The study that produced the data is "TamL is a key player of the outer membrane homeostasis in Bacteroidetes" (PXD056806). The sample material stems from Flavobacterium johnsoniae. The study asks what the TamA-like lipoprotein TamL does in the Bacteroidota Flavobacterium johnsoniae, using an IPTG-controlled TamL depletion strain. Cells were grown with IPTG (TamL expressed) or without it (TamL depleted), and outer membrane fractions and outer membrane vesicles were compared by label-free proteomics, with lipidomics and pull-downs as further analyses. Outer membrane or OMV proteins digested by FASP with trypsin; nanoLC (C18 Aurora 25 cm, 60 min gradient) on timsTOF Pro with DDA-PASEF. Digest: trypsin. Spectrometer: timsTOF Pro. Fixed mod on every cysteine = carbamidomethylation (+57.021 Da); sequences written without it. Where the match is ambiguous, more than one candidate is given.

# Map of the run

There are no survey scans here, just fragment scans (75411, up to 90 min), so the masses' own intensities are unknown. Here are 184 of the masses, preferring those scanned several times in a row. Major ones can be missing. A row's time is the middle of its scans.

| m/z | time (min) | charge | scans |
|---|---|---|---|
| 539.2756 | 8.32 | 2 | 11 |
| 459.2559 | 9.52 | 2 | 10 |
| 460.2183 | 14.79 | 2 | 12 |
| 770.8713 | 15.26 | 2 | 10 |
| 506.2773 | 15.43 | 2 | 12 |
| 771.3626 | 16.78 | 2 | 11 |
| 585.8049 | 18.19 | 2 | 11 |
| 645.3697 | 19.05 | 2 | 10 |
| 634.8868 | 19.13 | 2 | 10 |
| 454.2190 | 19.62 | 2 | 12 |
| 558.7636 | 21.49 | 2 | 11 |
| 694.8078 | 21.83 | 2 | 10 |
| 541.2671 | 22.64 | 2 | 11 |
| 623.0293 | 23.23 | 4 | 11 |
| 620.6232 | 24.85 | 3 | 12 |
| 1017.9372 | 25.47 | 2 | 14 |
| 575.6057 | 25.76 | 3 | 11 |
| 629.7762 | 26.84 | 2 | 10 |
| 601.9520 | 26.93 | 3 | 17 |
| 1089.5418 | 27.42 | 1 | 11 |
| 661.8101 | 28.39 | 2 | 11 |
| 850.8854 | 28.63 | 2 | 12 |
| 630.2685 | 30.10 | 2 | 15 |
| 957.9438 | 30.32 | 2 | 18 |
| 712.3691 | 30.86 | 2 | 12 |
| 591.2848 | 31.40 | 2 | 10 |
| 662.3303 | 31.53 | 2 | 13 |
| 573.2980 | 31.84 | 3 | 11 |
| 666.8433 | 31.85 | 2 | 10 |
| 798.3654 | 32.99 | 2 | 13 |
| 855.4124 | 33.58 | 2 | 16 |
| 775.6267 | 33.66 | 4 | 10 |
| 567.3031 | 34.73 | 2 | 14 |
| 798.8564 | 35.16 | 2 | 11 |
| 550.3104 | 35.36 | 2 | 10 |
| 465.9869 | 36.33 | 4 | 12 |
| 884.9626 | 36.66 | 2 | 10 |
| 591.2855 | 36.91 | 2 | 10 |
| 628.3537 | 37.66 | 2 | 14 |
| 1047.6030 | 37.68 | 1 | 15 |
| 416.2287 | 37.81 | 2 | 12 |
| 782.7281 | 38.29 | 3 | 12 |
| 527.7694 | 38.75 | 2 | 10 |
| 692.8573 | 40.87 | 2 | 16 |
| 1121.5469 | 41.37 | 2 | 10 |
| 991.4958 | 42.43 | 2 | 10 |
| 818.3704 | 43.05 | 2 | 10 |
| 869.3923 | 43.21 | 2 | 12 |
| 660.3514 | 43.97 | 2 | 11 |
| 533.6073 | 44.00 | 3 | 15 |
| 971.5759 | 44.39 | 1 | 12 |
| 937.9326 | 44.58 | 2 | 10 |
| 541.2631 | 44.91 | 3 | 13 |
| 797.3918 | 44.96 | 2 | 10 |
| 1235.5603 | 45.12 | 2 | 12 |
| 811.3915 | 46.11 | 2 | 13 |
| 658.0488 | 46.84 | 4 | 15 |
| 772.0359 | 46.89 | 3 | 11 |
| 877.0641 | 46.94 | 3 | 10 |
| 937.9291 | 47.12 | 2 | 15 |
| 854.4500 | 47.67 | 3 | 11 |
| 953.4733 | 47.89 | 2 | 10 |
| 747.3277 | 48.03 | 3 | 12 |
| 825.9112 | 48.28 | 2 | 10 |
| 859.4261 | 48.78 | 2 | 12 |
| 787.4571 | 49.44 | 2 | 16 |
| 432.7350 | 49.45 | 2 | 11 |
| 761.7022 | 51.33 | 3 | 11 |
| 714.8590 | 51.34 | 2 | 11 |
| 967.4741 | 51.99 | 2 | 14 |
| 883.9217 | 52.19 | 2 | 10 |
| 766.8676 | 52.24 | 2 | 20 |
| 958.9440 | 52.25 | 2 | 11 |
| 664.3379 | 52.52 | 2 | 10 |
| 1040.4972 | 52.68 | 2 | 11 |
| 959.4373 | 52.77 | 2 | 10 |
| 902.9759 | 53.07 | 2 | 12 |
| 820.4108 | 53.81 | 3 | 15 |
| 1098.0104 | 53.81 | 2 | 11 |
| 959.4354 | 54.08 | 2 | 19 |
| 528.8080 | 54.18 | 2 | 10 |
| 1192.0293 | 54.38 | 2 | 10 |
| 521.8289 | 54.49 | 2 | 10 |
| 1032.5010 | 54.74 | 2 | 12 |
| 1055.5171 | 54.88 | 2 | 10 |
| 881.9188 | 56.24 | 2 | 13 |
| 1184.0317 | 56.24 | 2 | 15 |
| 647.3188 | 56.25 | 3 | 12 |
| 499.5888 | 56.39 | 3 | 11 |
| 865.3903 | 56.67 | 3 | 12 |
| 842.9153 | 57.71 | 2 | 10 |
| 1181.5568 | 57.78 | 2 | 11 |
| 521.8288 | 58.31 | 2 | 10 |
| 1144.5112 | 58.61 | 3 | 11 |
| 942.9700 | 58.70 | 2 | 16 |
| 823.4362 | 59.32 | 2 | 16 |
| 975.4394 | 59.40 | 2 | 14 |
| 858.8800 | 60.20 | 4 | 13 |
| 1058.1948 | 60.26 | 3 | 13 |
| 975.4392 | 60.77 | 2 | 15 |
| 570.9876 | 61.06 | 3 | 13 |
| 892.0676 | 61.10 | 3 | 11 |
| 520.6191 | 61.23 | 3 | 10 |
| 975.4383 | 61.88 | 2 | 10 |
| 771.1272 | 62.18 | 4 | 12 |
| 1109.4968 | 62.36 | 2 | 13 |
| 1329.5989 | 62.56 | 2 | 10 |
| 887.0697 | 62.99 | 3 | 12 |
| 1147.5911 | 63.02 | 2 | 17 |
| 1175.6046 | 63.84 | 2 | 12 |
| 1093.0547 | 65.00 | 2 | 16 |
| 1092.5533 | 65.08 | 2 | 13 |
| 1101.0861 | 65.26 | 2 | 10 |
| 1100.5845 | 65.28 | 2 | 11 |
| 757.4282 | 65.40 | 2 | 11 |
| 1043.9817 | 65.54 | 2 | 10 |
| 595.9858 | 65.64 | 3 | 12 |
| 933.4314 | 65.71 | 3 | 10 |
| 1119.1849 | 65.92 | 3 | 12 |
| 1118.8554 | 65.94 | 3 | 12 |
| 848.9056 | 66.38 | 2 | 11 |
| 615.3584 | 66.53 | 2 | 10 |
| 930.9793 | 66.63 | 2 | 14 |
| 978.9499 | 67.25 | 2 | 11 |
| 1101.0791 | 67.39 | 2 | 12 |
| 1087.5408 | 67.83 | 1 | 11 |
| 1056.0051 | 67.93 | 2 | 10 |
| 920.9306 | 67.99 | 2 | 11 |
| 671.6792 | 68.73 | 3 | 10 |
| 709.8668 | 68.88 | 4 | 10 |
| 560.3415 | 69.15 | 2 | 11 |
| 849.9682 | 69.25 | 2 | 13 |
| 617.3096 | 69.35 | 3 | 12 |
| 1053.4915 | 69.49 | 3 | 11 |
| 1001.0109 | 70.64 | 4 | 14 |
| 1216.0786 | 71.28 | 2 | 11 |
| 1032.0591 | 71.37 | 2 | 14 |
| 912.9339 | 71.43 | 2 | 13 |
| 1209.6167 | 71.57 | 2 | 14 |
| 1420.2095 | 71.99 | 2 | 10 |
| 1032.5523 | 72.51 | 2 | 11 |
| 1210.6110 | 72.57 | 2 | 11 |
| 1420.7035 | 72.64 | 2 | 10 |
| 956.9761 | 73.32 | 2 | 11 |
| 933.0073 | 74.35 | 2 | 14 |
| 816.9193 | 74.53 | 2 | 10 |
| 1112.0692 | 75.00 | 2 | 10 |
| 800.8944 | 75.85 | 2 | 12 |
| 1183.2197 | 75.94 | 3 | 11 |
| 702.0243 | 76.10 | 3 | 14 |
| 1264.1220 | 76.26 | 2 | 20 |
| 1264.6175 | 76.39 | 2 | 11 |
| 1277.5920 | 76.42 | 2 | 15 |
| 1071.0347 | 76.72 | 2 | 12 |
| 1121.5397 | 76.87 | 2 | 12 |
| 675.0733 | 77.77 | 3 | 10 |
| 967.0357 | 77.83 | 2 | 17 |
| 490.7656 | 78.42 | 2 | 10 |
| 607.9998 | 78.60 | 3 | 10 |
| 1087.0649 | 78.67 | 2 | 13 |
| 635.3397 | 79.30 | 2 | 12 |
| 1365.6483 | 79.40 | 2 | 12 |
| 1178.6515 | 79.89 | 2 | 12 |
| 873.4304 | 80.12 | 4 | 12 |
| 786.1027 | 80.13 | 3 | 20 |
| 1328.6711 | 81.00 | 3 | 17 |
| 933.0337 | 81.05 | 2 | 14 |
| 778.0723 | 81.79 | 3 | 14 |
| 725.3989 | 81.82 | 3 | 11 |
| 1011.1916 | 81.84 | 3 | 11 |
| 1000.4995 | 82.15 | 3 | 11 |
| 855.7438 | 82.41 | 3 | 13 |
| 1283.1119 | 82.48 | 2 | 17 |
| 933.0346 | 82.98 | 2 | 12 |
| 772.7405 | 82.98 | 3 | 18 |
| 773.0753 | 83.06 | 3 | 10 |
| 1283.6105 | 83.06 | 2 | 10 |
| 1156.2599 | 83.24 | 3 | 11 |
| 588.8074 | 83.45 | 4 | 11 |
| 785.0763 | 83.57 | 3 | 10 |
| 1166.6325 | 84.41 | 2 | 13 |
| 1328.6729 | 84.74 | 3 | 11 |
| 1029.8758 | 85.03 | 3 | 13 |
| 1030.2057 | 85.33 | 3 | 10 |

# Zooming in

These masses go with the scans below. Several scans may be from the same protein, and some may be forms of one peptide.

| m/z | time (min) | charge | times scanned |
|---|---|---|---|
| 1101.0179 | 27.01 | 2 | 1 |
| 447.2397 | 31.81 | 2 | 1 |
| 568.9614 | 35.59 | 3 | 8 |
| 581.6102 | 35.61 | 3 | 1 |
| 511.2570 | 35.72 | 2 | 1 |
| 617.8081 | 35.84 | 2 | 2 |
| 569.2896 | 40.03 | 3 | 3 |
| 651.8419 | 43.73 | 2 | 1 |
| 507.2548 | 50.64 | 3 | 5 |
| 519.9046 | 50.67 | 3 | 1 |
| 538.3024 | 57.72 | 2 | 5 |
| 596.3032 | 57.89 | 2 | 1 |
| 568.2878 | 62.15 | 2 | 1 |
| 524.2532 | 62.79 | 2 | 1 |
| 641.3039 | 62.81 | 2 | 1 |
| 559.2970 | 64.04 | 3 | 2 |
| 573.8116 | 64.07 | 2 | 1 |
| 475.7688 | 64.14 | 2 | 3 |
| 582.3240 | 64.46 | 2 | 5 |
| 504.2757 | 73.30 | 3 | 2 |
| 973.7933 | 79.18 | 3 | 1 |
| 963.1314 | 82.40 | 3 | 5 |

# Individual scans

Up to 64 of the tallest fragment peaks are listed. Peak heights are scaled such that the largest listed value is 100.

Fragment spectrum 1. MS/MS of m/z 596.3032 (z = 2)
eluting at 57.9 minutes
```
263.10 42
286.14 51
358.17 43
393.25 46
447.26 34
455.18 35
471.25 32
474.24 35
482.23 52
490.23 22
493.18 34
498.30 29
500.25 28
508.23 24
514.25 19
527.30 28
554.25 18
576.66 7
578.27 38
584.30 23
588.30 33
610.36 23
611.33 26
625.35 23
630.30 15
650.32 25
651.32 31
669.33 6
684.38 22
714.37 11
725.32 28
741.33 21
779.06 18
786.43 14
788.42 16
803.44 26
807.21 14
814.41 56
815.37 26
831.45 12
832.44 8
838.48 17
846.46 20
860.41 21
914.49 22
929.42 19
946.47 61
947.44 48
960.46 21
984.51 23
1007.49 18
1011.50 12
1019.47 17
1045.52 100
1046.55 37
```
Fragment ions:
508.23 → y4
358.17 → b4
471.25 → b5 +I
684.38 → b7 +NV
831.45 → b8 +F
946.47 → b9 +D
1045.52 → b10 +V
490.23 → y4-H2O
814.41 → b8-NH3
929.42 → b9-NH3
514.25 → b10-H2O²⁺
803.44 → a8
First choice: GKDGINVFDVQ (confidence 98%)
Source protein: Porin (Fjoh_1779, A5FJ03)

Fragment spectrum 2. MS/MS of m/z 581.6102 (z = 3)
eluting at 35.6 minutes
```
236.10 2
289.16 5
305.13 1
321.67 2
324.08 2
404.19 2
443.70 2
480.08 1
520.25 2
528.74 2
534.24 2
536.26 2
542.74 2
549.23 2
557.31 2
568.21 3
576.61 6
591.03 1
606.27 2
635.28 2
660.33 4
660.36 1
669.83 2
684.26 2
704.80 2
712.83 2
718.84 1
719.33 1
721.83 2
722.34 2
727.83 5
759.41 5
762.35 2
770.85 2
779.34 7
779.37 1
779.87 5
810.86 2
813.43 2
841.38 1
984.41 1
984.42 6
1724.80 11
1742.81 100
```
Fragment ions:
289.16 → y2 +NR
404.19 → y3 +D
660.33 → y5 +QK
759.41 → y6 +V
721.83 → y12²⁺
779.34 → y13²⁺ +D
984.41 → b9
606.27 → b11²⁺ +VQ
727.83 → b13²⁺ +KD
321.67 → y5-H2O²⁺
712.83 → y12-H2O²⁺
770.85 → y13-NH3²⁺
813.43 → b8-H2O
718.84 → b13-H2O²⁺
1742.81 → prec
First choice: GKDGINVFDVQKDNR plus a calcium ion in place of two protons (+37.947 Da), site not determined (confidence 90%)
Source protein: Porin (Fjoh_1779, A5FJ03)

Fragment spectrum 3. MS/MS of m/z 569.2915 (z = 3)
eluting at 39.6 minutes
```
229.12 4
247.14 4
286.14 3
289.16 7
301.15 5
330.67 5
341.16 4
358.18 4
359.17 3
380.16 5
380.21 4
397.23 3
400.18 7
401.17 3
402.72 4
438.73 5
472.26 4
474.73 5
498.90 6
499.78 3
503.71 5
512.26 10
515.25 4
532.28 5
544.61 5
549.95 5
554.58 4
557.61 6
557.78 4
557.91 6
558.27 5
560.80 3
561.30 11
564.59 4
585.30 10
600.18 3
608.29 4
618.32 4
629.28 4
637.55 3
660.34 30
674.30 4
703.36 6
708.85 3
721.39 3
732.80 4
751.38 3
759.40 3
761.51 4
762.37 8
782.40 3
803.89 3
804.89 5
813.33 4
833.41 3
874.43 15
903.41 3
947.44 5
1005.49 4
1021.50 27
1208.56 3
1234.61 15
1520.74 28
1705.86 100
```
Fragment ions:
289.16 → y2 +NR
532.28 → y4 +KD
660.34 → y5 +Q
330.67 → y5²⁺
759.40 → y6 +V
380.21 → y6²⁺
874.43 → y7 +D
1021.50 → y8 +F
1234.61 → y10 +NV
301.15 → b3 +GKD
585.30 → b6 +GIN
708.85 → b13²⁺
515.25 → y4-NH3
286.14 → int DGI
400.18 → int DGIN
First choice: GKDGINVFDVQKDNR as its M+1 isotope (confidence 65%); else GKDGIN[Deamidated]VFDVQKDNR (confidence 15%)
The extra dalton could be deamidation or an isotope peak.
Source protein: Porin (Fjoh_1779, A5FJ03)

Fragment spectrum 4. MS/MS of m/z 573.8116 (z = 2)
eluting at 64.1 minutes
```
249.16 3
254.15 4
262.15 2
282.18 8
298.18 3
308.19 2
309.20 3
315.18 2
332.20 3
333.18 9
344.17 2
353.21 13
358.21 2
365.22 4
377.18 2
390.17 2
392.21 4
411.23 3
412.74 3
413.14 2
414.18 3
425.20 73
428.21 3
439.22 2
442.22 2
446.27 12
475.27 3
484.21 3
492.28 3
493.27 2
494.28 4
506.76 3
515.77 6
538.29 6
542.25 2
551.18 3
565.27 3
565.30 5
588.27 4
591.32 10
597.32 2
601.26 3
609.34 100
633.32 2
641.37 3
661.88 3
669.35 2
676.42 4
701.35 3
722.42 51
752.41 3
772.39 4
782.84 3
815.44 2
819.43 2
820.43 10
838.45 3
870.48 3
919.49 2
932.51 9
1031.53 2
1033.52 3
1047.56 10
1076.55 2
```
Fragment ions:
262.15 → y2 +SR
333.18 → y3 +A
446.27 → y4 +L
609.34 → y5 +Y
722.42 → y6 +I
1047.56 → y9 +N[Ammonia-loss]LD
425.20 → b4
538.29 → b5 +I
701.35 → b6 +Y
315.18 → y3-H2O
591.32 → y5-H2O
819.43 → y7-H2O
820.43 → y7-NH3
932.51 → y8-H2O
515.77 → y9-NH3²⁺
282.18 → a3
565.30 → prec-NH3²⁺
439.22 → int N[Ammonia-loss]LDI
First choice: VN[Ammonia-loss]LDIYLASR (confidence 70%)
Source protein: Porin (Fjoh_1779, A5FJ03), if the peptide is right

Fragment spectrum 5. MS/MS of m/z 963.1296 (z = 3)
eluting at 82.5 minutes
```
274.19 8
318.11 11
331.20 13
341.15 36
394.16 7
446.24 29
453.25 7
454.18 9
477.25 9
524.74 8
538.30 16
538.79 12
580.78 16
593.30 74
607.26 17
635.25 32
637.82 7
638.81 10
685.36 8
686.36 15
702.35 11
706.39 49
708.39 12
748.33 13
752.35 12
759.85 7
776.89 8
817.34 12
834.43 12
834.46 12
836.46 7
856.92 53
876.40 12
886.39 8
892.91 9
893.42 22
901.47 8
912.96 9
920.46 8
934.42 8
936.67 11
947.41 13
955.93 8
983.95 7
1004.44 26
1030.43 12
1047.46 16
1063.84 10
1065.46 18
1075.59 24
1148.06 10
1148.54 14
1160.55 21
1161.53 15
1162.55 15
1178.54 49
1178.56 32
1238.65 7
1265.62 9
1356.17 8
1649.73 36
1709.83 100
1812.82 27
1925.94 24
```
Fragment ions:
274.19 → y2 +VR
331.20 → y3 +G
446.24 → y4 +D
593.30 → y5 +F
706.39 → y6 +L
834.46 → y7 +Q
453.25 → y8²⁺ +A
1075.59 → y10 +LG
538.30 → y10²⁺
1238.65 → y11 +Y
685.36 → y12²⁺ +M
1709.83 → y16
817.34 → b7
1065.46 → b9 +FT
1178.56 → b10 +L
1649.73 → b15
1812.82 → b16 +Y
947.41 → b8-NH3
1047.46 → b9-H2O
1160.55 → b10-H2O
1161.53 → b10-NH3
318.11 → int ADM
341.15 → int PGAD
First choice: LMNTENNFTLPGADMYLGAQLFDGVR (confidence 99%)
Source protein: Porin (Fjoh_1779, A5FJ03)

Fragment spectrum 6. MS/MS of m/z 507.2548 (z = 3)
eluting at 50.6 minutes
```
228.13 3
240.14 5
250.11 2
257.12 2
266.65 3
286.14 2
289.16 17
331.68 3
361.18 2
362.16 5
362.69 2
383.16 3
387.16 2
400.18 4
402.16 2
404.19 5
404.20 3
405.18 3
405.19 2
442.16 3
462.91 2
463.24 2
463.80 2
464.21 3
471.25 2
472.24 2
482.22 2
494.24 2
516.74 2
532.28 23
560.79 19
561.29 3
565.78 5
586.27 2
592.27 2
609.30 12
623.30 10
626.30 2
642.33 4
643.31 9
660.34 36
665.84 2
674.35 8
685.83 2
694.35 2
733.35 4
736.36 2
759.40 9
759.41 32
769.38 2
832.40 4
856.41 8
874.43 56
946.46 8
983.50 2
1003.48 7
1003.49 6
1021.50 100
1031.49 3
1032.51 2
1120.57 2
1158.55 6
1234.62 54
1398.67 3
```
Relative to scan 2, the neutral mass is about 223.07 Da lighter. Shared peaks include scan 2's y2, y3, y5 and y6.
Fragment ions:
289.16 → y2 +NR
404.19 → y3 +D
532.28 → y4 +K
266.65 → y4²⁺
660.34 → y5 +Q
759.41 → y6 +V
874.43 → y7 +D
1021.50 → y8 +F
1120.57 → y9 +V
560.79 → y9²⁺
1234.62 → y10 +N
674.35 → y11²⁺ +I
286.14 → b3 +DGI
400.18 → b4 +N
387.16 → y3-NH3
642.33 → y5-H2O
643.31 → y5-NH3
856.41 → y7-H2O
1003.49 → y8-H2O
609.30 → y10-NH3²⁺
665.84 → y11-NH3²⁺
694.35 → y12-NH3²⁺
383.16 → b4-NH3
482.22 → b5-NH3
228.13 → int IN
361.18 → int NVF
First choice: DGINVFDVQKDNR (confidence 99%)
Source protein: Porin (Fjoh_1779, A5FJ03)

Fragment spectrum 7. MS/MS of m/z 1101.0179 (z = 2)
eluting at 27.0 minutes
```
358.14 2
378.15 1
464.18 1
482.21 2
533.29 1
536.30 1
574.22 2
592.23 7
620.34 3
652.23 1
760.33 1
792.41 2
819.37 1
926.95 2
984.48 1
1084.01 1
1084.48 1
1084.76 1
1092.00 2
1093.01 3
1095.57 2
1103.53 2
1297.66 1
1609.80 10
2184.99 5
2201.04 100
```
Fragment ions:
533.29 → y5
620.34 → y6 +S
792.41 → y8 +TA
1095.57 → y11 +TTT
1297.66 → y13 +TT
1609.80 → y17
926.95 → y19²⁺ +DQ
464.18 → b4
592.23 → b5 +Q
760.33 → b7 +PA
574.22 → b5-H2O
1092.00 → prec-H2O²⁺
2201.04 → prec
358.14 → int NDQ
First choice: SFNDQPAGSTTTTTTASGTTVR (confidence 90%)
Source protein: Porin (Fjoh_1779, A5FJ03)

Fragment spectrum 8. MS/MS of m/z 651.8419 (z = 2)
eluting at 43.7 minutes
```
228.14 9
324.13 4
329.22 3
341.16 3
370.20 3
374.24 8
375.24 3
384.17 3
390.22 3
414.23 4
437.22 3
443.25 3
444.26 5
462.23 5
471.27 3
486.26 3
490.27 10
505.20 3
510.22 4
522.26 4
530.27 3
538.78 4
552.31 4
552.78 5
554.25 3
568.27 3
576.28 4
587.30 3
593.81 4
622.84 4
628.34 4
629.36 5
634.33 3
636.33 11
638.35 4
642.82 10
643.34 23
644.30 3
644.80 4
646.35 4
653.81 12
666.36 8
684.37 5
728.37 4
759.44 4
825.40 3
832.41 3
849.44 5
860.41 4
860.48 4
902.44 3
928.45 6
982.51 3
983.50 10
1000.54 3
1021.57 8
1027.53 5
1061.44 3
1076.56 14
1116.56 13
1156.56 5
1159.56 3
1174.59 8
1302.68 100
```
Fragment ions: no assignments
First choice: no confident match

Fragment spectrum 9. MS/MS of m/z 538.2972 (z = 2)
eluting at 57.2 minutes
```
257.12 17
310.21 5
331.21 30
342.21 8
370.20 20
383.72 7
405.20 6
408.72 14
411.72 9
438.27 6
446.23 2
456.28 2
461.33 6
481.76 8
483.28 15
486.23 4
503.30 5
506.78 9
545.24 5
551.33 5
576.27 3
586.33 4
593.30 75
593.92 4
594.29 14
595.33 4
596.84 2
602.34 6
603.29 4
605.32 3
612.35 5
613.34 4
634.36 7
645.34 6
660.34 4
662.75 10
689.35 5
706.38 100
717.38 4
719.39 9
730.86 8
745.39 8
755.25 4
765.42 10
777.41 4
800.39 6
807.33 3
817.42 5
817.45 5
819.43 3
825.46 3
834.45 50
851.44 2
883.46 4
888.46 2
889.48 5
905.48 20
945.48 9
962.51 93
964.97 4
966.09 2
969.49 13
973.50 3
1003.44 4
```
Against scan 5, this peptide measures about 1811.79 Da lighter. Shared peaks include scan 5's y3, y4, y5, y6 and y7.
Fragment ions:
331.21 → y3 +GVR
446.23 → y4 +D
593.30 → y5 +F
706.38 → y6 +L
834.45 → y7 +Q
905.48 → y8 +A
962.51 → y9 +G
481.76 → y9²⁺
483.28 → b5
745.39 → b7 +FD
576.27 → y5-NH3
689.35 → y6-NH3
817.42 → y7-NH3
408.72 → y7-H2O²⁺
888.46 → y8-NH3
945.48 → y9-NH3
612.35 → b6-H2O
613.34 → b6-NH3
883.46 → b9-H2O
First choice: LGAQLFDGVR (confidence 99%)
Source protein: Porin (Fjoh_1779, A5FJ03)

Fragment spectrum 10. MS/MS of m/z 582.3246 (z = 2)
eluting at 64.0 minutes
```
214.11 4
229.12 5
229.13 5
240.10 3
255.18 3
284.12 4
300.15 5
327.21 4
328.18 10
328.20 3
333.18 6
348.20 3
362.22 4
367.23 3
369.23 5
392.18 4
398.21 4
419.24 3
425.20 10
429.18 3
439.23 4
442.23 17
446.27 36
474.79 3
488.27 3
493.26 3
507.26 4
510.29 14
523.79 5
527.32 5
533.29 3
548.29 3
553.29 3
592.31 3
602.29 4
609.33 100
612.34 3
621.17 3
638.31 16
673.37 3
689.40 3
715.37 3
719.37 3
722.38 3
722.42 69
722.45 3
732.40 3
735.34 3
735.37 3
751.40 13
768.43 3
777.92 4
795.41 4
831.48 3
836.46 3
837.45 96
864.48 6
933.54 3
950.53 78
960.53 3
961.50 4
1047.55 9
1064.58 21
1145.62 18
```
Fragment ions:
333.18 → y3 +ASR
446.27 → y4 +L
609.33 → y5 +Y
722.42 → y6 +I
837.45 → y7 +D
950.53 → y8 +L
1064.58 → y9 +N
214.11 → b2 +VN
327.21 → b3 +L
442.23 → b4 +D
831.48 → b7 +IYL
592.31 → y5-NH3
1047.55 → y9-NH3
523.79 → y9-H2O²⁺
425.20 → b4-NH3
229.12 → int LD
First choice: VNLDIYLASR (confidence 99%)
Source protein: Porin (Fjoh_1779, A5FJ03)

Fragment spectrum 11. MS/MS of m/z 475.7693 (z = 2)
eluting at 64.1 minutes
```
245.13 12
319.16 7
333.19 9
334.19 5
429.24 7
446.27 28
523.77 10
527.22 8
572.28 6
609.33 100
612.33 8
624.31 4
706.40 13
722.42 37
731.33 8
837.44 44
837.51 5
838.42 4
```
Relative to scan 10, the neutral mass is about 213.11 Da lighter. Recurring here: that scan's y3, y4, y5, y6 and y7.
Fragment ions:
333.19 → y3 +ASR
446.27 → y4 +L
609.33 → y5 +Y
722.42 → y6 +I
837.44 → y7 +D
245.13 → y2-NH3
429.24 → y4-NH3
First choice: LDIYLASR (confidence 99%)
Source protein: Porin (Fjoh_1779, A5FJ03)

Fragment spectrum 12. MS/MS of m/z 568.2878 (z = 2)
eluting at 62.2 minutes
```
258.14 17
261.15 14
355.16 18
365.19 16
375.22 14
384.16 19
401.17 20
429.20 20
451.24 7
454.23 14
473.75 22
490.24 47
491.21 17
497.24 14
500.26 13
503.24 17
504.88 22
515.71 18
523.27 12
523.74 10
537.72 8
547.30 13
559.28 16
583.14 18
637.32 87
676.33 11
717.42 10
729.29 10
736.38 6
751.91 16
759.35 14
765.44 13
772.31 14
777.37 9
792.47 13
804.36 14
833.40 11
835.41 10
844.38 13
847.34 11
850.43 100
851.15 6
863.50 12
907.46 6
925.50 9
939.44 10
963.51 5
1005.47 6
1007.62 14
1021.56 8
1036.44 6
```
Compared with scan 6, the neutral mass is about 384.18 Da lighter. Shifted by that mass: scan 6's y6 to 375.22 (y3 here), y7 to 490.24 (y4 here), y8 to 637.32 (y5 here), y9 to 736.38 (y6 here), y10 to 850.43 (y7 here).
Fragment ions:
375.22 → y3 +VQ[Deamidated]K
490.24 → y4 +D
637.32 → y5 +F
736.38 → y6 +V
850.43 → y7 +N
963.51 → y8 +I
833.40 → y7-NH3
473.75 → y8-NH3²⁺
258.14 → a3
559.28 → prec-H2O²⁺
First choice: DGINVFDVQ[Deamidated]K (confidence 95%)
Source protein: Porin (Fjoh_1779, A5FJ03)

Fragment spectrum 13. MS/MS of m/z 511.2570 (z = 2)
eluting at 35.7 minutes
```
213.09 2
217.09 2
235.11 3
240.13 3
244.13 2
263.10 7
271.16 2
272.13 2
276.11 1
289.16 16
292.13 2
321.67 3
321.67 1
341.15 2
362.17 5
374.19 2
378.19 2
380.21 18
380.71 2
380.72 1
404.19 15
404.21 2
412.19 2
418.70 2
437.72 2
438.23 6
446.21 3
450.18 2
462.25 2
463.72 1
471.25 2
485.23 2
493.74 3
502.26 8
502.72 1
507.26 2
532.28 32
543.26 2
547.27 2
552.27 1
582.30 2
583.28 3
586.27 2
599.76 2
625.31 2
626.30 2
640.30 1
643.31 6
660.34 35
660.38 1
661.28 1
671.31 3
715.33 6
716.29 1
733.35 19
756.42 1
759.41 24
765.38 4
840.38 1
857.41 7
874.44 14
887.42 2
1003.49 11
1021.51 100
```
Against scan 6, this peptide measures about 498.24 Da lighter. Shared peaks include scan 6's y2, y3, y4, y5, y6 and y7.
Fragment ions:
289.16 → y2 +NR
404.19 → y3 +D
532.28 → y4 +K
660.34 → y5 +Q
759.41 → y6 +V
380.21 → y6²⁺
874.44 → y7 +D
437.72 → y7²⁺
263.10 → b2 +FD
362.17 → b3 +V
733.35 → b6 +QKD
643.31 → y5-NH3
321.67 → y5-H2O²⁺
857.41 → y7-NH3
715.33 → b6-H2O
235.11 → a2
502.26 → prec-H2O²⁺
1021.51 → prec
471.25 → int DVQK
First choice: FDVQKDNR (confidence 99%)
Source protein: Porin (Fjoh_1779, A5FJ03)

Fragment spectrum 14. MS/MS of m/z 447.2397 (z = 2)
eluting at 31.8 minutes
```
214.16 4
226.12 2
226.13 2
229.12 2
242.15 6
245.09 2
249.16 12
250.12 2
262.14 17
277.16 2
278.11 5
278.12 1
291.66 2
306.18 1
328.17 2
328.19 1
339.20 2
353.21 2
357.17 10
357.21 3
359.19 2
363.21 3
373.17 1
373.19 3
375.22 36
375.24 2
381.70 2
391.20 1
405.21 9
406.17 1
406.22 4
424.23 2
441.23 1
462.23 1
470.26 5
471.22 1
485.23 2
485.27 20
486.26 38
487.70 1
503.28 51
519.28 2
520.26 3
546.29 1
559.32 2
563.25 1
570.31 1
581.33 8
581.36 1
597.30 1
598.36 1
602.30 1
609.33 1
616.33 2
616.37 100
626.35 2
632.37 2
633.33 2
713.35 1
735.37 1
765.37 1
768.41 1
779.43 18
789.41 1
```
Fragment ions:
262.14 → y2 +DK
375.22 → y3 +I
503.28 → y4 +Q
616.37 → y5 +L
779.43 → y6 +Y
278.11 → b3 +GGY
485.27 → y4-H2O
486.26 → y4-NH3
381.70 → y6-NH3²⁺
373.19 → b4-H2O
250.12 → a3
229.12 → int ID
249.16 → int YL-CO
277.16 → int YL
357.17 → int QID
462.23 → int GYLQ
470.26 → int LQID
First choice: GGYLQIDK (confidence 99%)
Source protein: Porin (Fjoh_1779, A5FJ03)

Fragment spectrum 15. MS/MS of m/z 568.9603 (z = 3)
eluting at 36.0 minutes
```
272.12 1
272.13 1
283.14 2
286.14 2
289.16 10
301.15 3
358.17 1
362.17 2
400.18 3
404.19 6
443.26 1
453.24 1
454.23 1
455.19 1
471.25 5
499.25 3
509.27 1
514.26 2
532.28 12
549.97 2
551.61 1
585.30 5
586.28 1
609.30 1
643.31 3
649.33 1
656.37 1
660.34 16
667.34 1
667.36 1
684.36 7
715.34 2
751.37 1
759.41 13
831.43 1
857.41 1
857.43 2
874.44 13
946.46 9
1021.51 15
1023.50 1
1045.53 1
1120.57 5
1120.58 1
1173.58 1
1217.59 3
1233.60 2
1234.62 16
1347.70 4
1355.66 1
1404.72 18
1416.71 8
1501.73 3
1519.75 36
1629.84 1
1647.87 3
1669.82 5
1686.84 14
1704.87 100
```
Against scan 2, the neutral mass is about 37.95 Da lighter. Shared peaks include scan 2's y2, y3, y5 and y6. Shifted by that mass: scan 2's b9 to 946.46.
Fragment ions:
289.16 → y2 +NR
404.19 → y3 +D
532.28 → y4 +K
660.34 → y5 +Q
759.41 → y6 +V
874.44 → y7 +D
1021.51 → y8 +F
1120.58 → y9 +V
1234.62 → y10 +N
1347.70 → y11 +I
1404.72 → y12 +G
1519.75 → y13 +D
1647.87 → y14 +K
301.15 → b3 +GKD
358.17 → b4 +G
471.25 → b5 +I
585.30 → b6 +N
684.36 → b7 +V
831.43 → b8 +F
946.46 → b9 +D
1045.53 → b10 +V
1173.58 → b11 +Q
1416.71 → b13 +KD
272.13 → y2-NH3
643.31 → y5-NH3
857.41 → y7-NH3
1217.59 → y10-NH3
609.30 → y10-NH3²⁺
1501.73 → y13-H2O
751.37 → y13-H2O²⁺
1629.84 → y14-H2O
283.14 → b3-H2O
453.24 → b5-H2O
454.23 → b5-NH3
667.34 → b7-NH3
514.26 → b10-H2O²⁺
443.26 → a5
1704.87 → prec
362.17 → int VFD
400.18 → int DGIN
First choice: GKDGINVFDVQKDNR (confidence 99%)
Source protein: Porin (Fjoh_1779, A5FJ03)

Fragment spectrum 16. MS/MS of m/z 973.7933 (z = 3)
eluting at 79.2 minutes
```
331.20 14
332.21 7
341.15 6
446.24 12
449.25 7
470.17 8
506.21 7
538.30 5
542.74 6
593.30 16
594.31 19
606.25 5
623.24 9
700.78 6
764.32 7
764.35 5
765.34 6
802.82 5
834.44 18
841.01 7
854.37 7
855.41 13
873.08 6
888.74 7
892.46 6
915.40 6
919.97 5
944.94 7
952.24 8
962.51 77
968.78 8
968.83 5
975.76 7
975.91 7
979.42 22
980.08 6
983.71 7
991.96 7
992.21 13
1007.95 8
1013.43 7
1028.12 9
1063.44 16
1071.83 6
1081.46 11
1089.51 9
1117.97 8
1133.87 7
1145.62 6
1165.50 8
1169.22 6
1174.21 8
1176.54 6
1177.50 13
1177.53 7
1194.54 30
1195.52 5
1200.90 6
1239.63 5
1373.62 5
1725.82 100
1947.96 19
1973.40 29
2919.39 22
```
Compared with scan 5, the neutral mass is about 31.99 Da heavier. Shared peaks include that scan's y3, y4, y5, y7 and y10²⁺.
Fragment ions:
331.20 → y3 +GVR
446.24 → y4 +D
593.30 → y5 +F
834.44 → y7 +QL
962.51 → y9 +GA
538.30 → y10²⁺ +L
1725.82 → y16
1081.46 → b9
1194.54 → b10 +L
1063.44 → b9-H2O
1176.54 → b10-H2O
1177.53 → b10-NH3
341.15 → int PGAD
First choice: LM[Oxidation]NTENNFTLPGADM[Oxidation]YLGAQLFDGVR (confidence 90%)
Source protein: Porin (Fjoh_1779, A5FJ03)

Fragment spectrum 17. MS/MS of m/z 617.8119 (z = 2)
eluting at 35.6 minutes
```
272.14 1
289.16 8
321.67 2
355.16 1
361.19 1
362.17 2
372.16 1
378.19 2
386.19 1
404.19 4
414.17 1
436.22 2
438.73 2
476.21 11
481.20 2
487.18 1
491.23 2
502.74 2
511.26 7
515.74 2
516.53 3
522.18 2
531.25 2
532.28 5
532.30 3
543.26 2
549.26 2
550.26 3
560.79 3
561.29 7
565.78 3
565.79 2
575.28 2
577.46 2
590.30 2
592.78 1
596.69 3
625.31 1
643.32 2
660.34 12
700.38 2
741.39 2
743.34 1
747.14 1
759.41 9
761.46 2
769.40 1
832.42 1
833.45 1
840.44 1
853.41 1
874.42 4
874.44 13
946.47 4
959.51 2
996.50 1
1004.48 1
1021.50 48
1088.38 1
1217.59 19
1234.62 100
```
Relative to scan 13, this peptide measures about 213.11 Da heavier. Shared peaks include scan 13's y2, y3, y4, y5, y6 and y7. Shifted by that mass: scan 13's b2 to 476.21 (b4 here), b3 to 575.28 (b5 here), b6 to 946.47 (b8 here).
Fragment ions:
289.16 → y2 +NR
404.19 → y3 +D
532.28 → y4 +K
660.34 → y5 +Q
759.41 → y6 +V
874.44 → y7 +D
1021.50 → y8 +F
511.26 → y8²⁺
560.79 → y9²⁺ +V
361.19 → b3 +NVF
476.21 → b4 +D
575.28 → b5 +V
946.47 → b8 +QKD
272.14 → y2-NH3
643.32 → y5-NH3
321.67 → y5-H2O²⁺
741.39 → y6-H2O
1004.48 → y8-NH3
502.74 → y8-NH3²⁺
1234.62 → prec
362.17 → int VFD
First choice: NVFDVQKDNR (confidence 99%)
Source protein: Porin (Fjoh_1779, A5FJ03)

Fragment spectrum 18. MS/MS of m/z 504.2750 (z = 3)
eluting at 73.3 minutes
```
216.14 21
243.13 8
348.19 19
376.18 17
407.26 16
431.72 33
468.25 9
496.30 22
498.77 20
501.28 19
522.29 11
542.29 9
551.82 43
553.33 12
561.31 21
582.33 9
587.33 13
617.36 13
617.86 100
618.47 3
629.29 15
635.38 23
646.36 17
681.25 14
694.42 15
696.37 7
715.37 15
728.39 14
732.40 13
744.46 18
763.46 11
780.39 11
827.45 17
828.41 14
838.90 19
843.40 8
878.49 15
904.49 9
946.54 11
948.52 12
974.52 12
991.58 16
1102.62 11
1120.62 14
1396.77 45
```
Fragment ions:
407.26 → y3 +FIK
522.29 → y4 +D
635.38 → y5 +L
763.46 → y6 +K
878.49 → y7 +D
991.58 → y8 +I
496.30 → y8²⁺
1120.62 → y9 +Q[Deamidated]
617.36 → y10²⁺ +L
1396.77 → y11 +Y
1102.62 → y9-H2O
551.82 → y9-H2O²⁺
376.18 → int LDF
First choice: GGYLQ[Deamidated]IDKLDFIK (confidence 99%)
Source protein: Porin (Fjoh_1779, A5FJ03)

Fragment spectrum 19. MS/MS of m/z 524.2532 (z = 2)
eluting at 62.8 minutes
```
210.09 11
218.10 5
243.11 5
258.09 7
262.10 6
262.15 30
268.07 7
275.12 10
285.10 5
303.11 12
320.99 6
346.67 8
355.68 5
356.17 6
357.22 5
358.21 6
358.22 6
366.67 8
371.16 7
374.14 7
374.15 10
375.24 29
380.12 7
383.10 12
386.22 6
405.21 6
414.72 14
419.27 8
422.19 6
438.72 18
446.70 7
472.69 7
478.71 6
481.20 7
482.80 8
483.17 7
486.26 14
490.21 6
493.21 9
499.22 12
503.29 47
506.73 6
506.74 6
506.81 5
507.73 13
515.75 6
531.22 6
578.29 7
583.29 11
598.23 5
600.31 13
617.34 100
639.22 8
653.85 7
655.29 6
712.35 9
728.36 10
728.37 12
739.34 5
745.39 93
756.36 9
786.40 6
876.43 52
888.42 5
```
Fragment ions:
262.15 → y2 +SR
375.24 → y3 +I
503.29 → y4 +Q
617.34 → y5 +N
745.39 → y6 +Q
876.43 → y7 +M
438.72 → y7²⁺
303.11 → b3 +GNM
357.22 → y3-H2O
358.21 → y3-NH3
486.26 → y4-NH3
600.31 → y5-NH3
728.36 → y6-NH3
285.10 → b3-H2O
275.12 → a3
515.75 → prec-NH3²⁺
243.11 → int QN
First choice: GNMQNQISR (confidence 99%)
Source protein: Porin (Fjoh_1779, A5FJ03)

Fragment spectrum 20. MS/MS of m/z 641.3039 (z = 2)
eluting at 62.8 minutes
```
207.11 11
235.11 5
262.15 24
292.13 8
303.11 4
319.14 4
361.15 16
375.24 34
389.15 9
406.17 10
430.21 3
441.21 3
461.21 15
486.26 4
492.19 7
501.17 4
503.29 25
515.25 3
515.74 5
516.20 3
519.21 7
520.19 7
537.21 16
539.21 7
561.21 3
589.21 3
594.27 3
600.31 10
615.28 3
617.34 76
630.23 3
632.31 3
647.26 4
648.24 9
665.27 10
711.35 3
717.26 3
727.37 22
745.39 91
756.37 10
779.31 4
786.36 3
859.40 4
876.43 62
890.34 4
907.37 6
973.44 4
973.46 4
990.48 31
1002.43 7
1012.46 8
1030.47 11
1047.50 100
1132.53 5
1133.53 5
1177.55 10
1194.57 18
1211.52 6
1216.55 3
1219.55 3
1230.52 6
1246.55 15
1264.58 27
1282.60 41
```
Against scan 19, the neutral mass is about 234.10 Da heavier. The peaks in common include that scan's y2, y3, y4, y5, y6 and y7. Shifted by that mass: that scan's b3 to 537.21 (b5 here).
Fragment ions:
262.15 → y2 +SR
375.24 → y3 +I
503.29 → y4 +Q
617.34 → y5 +N
745.39 → y6 +Q
876.43 → y7 +M
990.48 → y8 +N
1047.50 → y9 +G
1194.57 → y10 +F
235.11 → b2 +SF
292.13 → b3 +G
406.17 → b4 +N
537.21 → b5 +M
665.27 → b6 +Q
779.31 → b7 +N
907.37 → b8 +Q
486.26 → y4-NH3
600.31 → y5-NH3
859.40 → y7-NH3
430.21 → y7-NH3²⁺
1030.47 → y9-NH3
515.25 → y9-H2O²⁺
515.74 → y9-NH3²⁺
1177.55 → y10-NH3
389.15 → b4-NH3
519.21 → b5-H2O
520.19 → b5-NH3
647.26 → b6-H2O
648.24 → b6-NH3
890.34 → b8-NH3
1002.43 → b9-H2O
207.11 → a2
303.11 → int GNM
319.14 → int FGN
First choice: SFGNMQNQISR (confidence 99%)
Source protein: Porin (Fjoh_1779, A5FJ03)

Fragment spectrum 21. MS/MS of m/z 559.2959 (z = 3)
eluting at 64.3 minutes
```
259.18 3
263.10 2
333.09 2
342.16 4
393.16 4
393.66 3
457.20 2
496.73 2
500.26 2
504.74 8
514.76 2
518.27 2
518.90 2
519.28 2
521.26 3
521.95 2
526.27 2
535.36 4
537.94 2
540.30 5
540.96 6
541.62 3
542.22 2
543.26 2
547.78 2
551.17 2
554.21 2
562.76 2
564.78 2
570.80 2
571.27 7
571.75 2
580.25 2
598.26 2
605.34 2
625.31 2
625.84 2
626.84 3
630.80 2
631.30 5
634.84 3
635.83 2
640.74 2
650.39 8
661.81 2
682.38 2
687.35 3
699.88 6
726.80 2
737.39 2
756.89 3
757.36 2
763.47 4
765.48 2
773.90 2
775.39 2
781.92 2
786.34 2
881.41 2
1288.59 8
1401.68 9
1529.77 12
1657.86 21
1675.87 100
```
Fragment ions:
535.36 → y4
650.39 → y5 +D
763.47 → y6 +L
699.88 → y11²⁺
457.20 → b8²⁺
571.27 → b10²⁺ +LD
1288.59 → b11 +F
1401.68 → b12 +I
1529.77 → b13 +K
570.80 → y9-NH3²⁺
634.84 → y10-NH3²⁺
504.74 → b9-H2O²⁺
756.89 → b13-NH3²⁺
1675.87 → prec
First choice: GGYLQIDKLDFIKK with a calcium ion in place of two protons (+37.947 Da) (unlocalised) (confidence 90%)
Source protein: Porin (Fjoh_1779, A5FJ03)

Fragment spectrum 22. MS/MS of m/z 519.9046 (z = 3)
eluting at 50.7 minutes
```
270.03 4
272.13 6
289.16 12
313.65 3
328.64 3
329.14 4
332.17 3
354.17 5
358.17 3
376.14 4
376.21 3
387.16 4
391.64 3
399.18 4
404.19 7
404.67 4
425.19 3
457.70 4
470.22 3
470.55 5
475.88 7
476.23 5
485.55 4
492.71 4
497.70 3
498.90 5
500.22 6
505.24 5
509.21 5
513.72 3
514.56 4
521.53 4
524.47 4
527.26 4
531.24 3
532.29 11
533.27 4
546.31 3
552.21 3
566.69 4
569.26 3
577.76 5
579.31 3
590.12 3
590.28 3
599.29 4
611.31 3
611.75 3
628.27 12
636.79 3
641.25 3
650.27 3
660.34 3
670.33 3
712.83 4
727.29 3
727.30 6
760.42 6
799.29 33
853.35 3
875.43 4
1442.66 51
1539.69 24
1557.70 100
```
Relative to scan 6, the neutral mass is about 37.95 Da heavier. The peaks in common include that scan's y2, y3, y4 and y5.
Fragment ions:
289.16 → y2 +NR
404.19 → y3 +D
532.29 → y4 +K
660.34 → y5 +Q
636.79 → y10²⁺
1442.66 → y12 +GI
799.29 → b7
577.76 → b10²⁺ +VQK
272.13 → y2-NH3
387.16 → y3-NH3
628.27 → y10-NH3²⁺
712.83 → y12-H2O²⁺
358.17 → int KDN
First choice: DGINVFDVQKDNR with a calcium ion in place of two protons (+37.947 Da); the site is not settled (confidence 90%)
Source protein: Porin (Fjoh_1779, A5FJ03)

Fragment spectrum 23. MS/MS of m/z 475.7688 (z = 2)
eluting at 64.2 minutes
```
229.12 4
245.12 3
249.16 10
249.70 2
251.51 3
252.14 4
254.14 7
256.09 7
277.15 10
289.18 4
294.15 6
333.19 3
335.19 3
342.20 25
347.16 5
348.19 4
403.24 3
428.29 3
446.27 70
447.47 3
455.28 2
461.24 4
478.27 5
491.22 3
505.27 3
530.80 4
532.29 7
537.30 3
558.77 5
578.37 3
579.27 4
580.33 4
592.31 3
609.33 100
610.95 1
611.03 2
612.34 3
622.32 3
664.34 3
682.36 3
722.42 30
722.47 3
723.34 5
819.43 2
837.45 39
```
Same precursor as scan 11 and at about the same time. Shared peaks include scan 11's y3, y4, y5, y6 and y7.
Fragment ions:
333.19 → y3 +ASR
446.27 → y4 +L
609.33 → y5 +Y
722.42 → y6 +I
837.45 → y7 +D
229.12 → b2 +LD
342.20 → b3 +I
505.27 → b4 +Y
245.12 → y2-NH3
592.31 → y5-NH3
819.43 → y7-H2O
277.15 → int IY
348.19 → int YLA
First choice: LDIYLASR (confidence 99%)
Source protein: Porin (Fjoh_1779, A5FJ03)

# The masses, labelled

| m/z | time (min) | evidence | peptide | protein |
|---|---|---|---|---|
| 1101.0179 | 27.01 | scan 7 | SFNDQPAGSTTTTTTASGTTVR | Porin (A5FJ03) |
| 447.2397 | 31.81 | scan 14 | GGYLQIDK | Porin (A5FJ03) |
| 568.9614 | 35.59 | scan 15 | GKDGINVFDVQKDNR | Porin (A5FJ03) |
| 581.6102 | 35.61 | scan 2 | GKDGINVFDVQKDNR plus a calcium ion in place of two protons (+37.947 Da), site not determined | Porin (A5FJ03) |
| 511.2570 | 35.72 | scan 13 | FDVQKDNR | Porin (A5FJ03) |
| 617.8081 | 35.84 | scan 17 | NVFDVQKDNR | Porin (A5FJ03) |
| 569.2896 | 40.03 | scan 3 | GKDGINVFDVQKDNR as its M+1 isotope (uncertain) | Porin (A5FJ03) |
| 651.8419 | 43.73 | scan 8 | not assigned | - |
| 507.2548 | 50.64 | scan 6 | DGINVFDVQKDNR | Porin (A5FJ03) |
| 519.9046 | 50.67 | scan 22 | DGINVFDVQKDNR + a calcium ion in place of two protons (+37.947 Da) (site open) | Porin (A5FJ03) |
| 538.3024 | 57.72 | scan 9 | LGAQLFDGVR | Porin (A5FJ03) |
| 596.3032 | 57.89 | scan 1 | GKDGINVFDVQ | Porin (A5FJ03) |
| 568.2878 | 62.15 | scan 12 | DGINVFDVQ[Deamidated]K | Porin (A5FJ03) |
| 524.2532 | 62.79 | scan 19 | GNMQNQISR | Porin (A5FJ03) |
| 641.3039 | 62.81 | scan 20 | SFGNMQNQISR | Porin (A5FJ03) |
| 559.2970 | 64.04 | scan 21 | GGYLQIDKLDFIKK with a calcium ion in place of two protons (+37.947 Da) (unlocalised) | Porin (A5FJ03) |
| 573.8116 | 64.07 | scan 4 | VN[Ammonia-loss]LDIYLASR (uncertain) | Porin (A5FJ03), if the peptide is right |
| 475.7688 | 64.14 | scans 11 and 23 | LDIYLASR | Porin (A5FJ03) |
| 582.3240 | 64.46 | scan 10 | VNLDIYLASR | Porin (A5FJ03) |
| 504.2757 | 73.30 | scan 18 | GGYLQ[Deamidated]IDKLDFIK | Porin (A5FJ03) |
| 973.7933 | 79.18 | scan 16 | LM[Oxidation]NTENNFTLPGADM[Oxidation]YLGAQLFDGVR | Porin (A5FJ03) |
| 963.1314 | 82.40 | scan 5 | LMNTENNFTLPGADMYLGAQLFDGVR | Porin (A5FJ03) |

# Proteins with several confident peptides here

- Scans 1, 2, 3, 5, 6, 7, 9, 10, 11, 12, 13, 14, 15, 16, 17, 18, 19, 20, 21, 22 and 23: 16 peptides of Porin (Fjoh_1779, A5FJ03). These scans cover residues 22-47, 69-90, 97-132 and 141-154 of its 483 residues. Scan 4 may belong here too.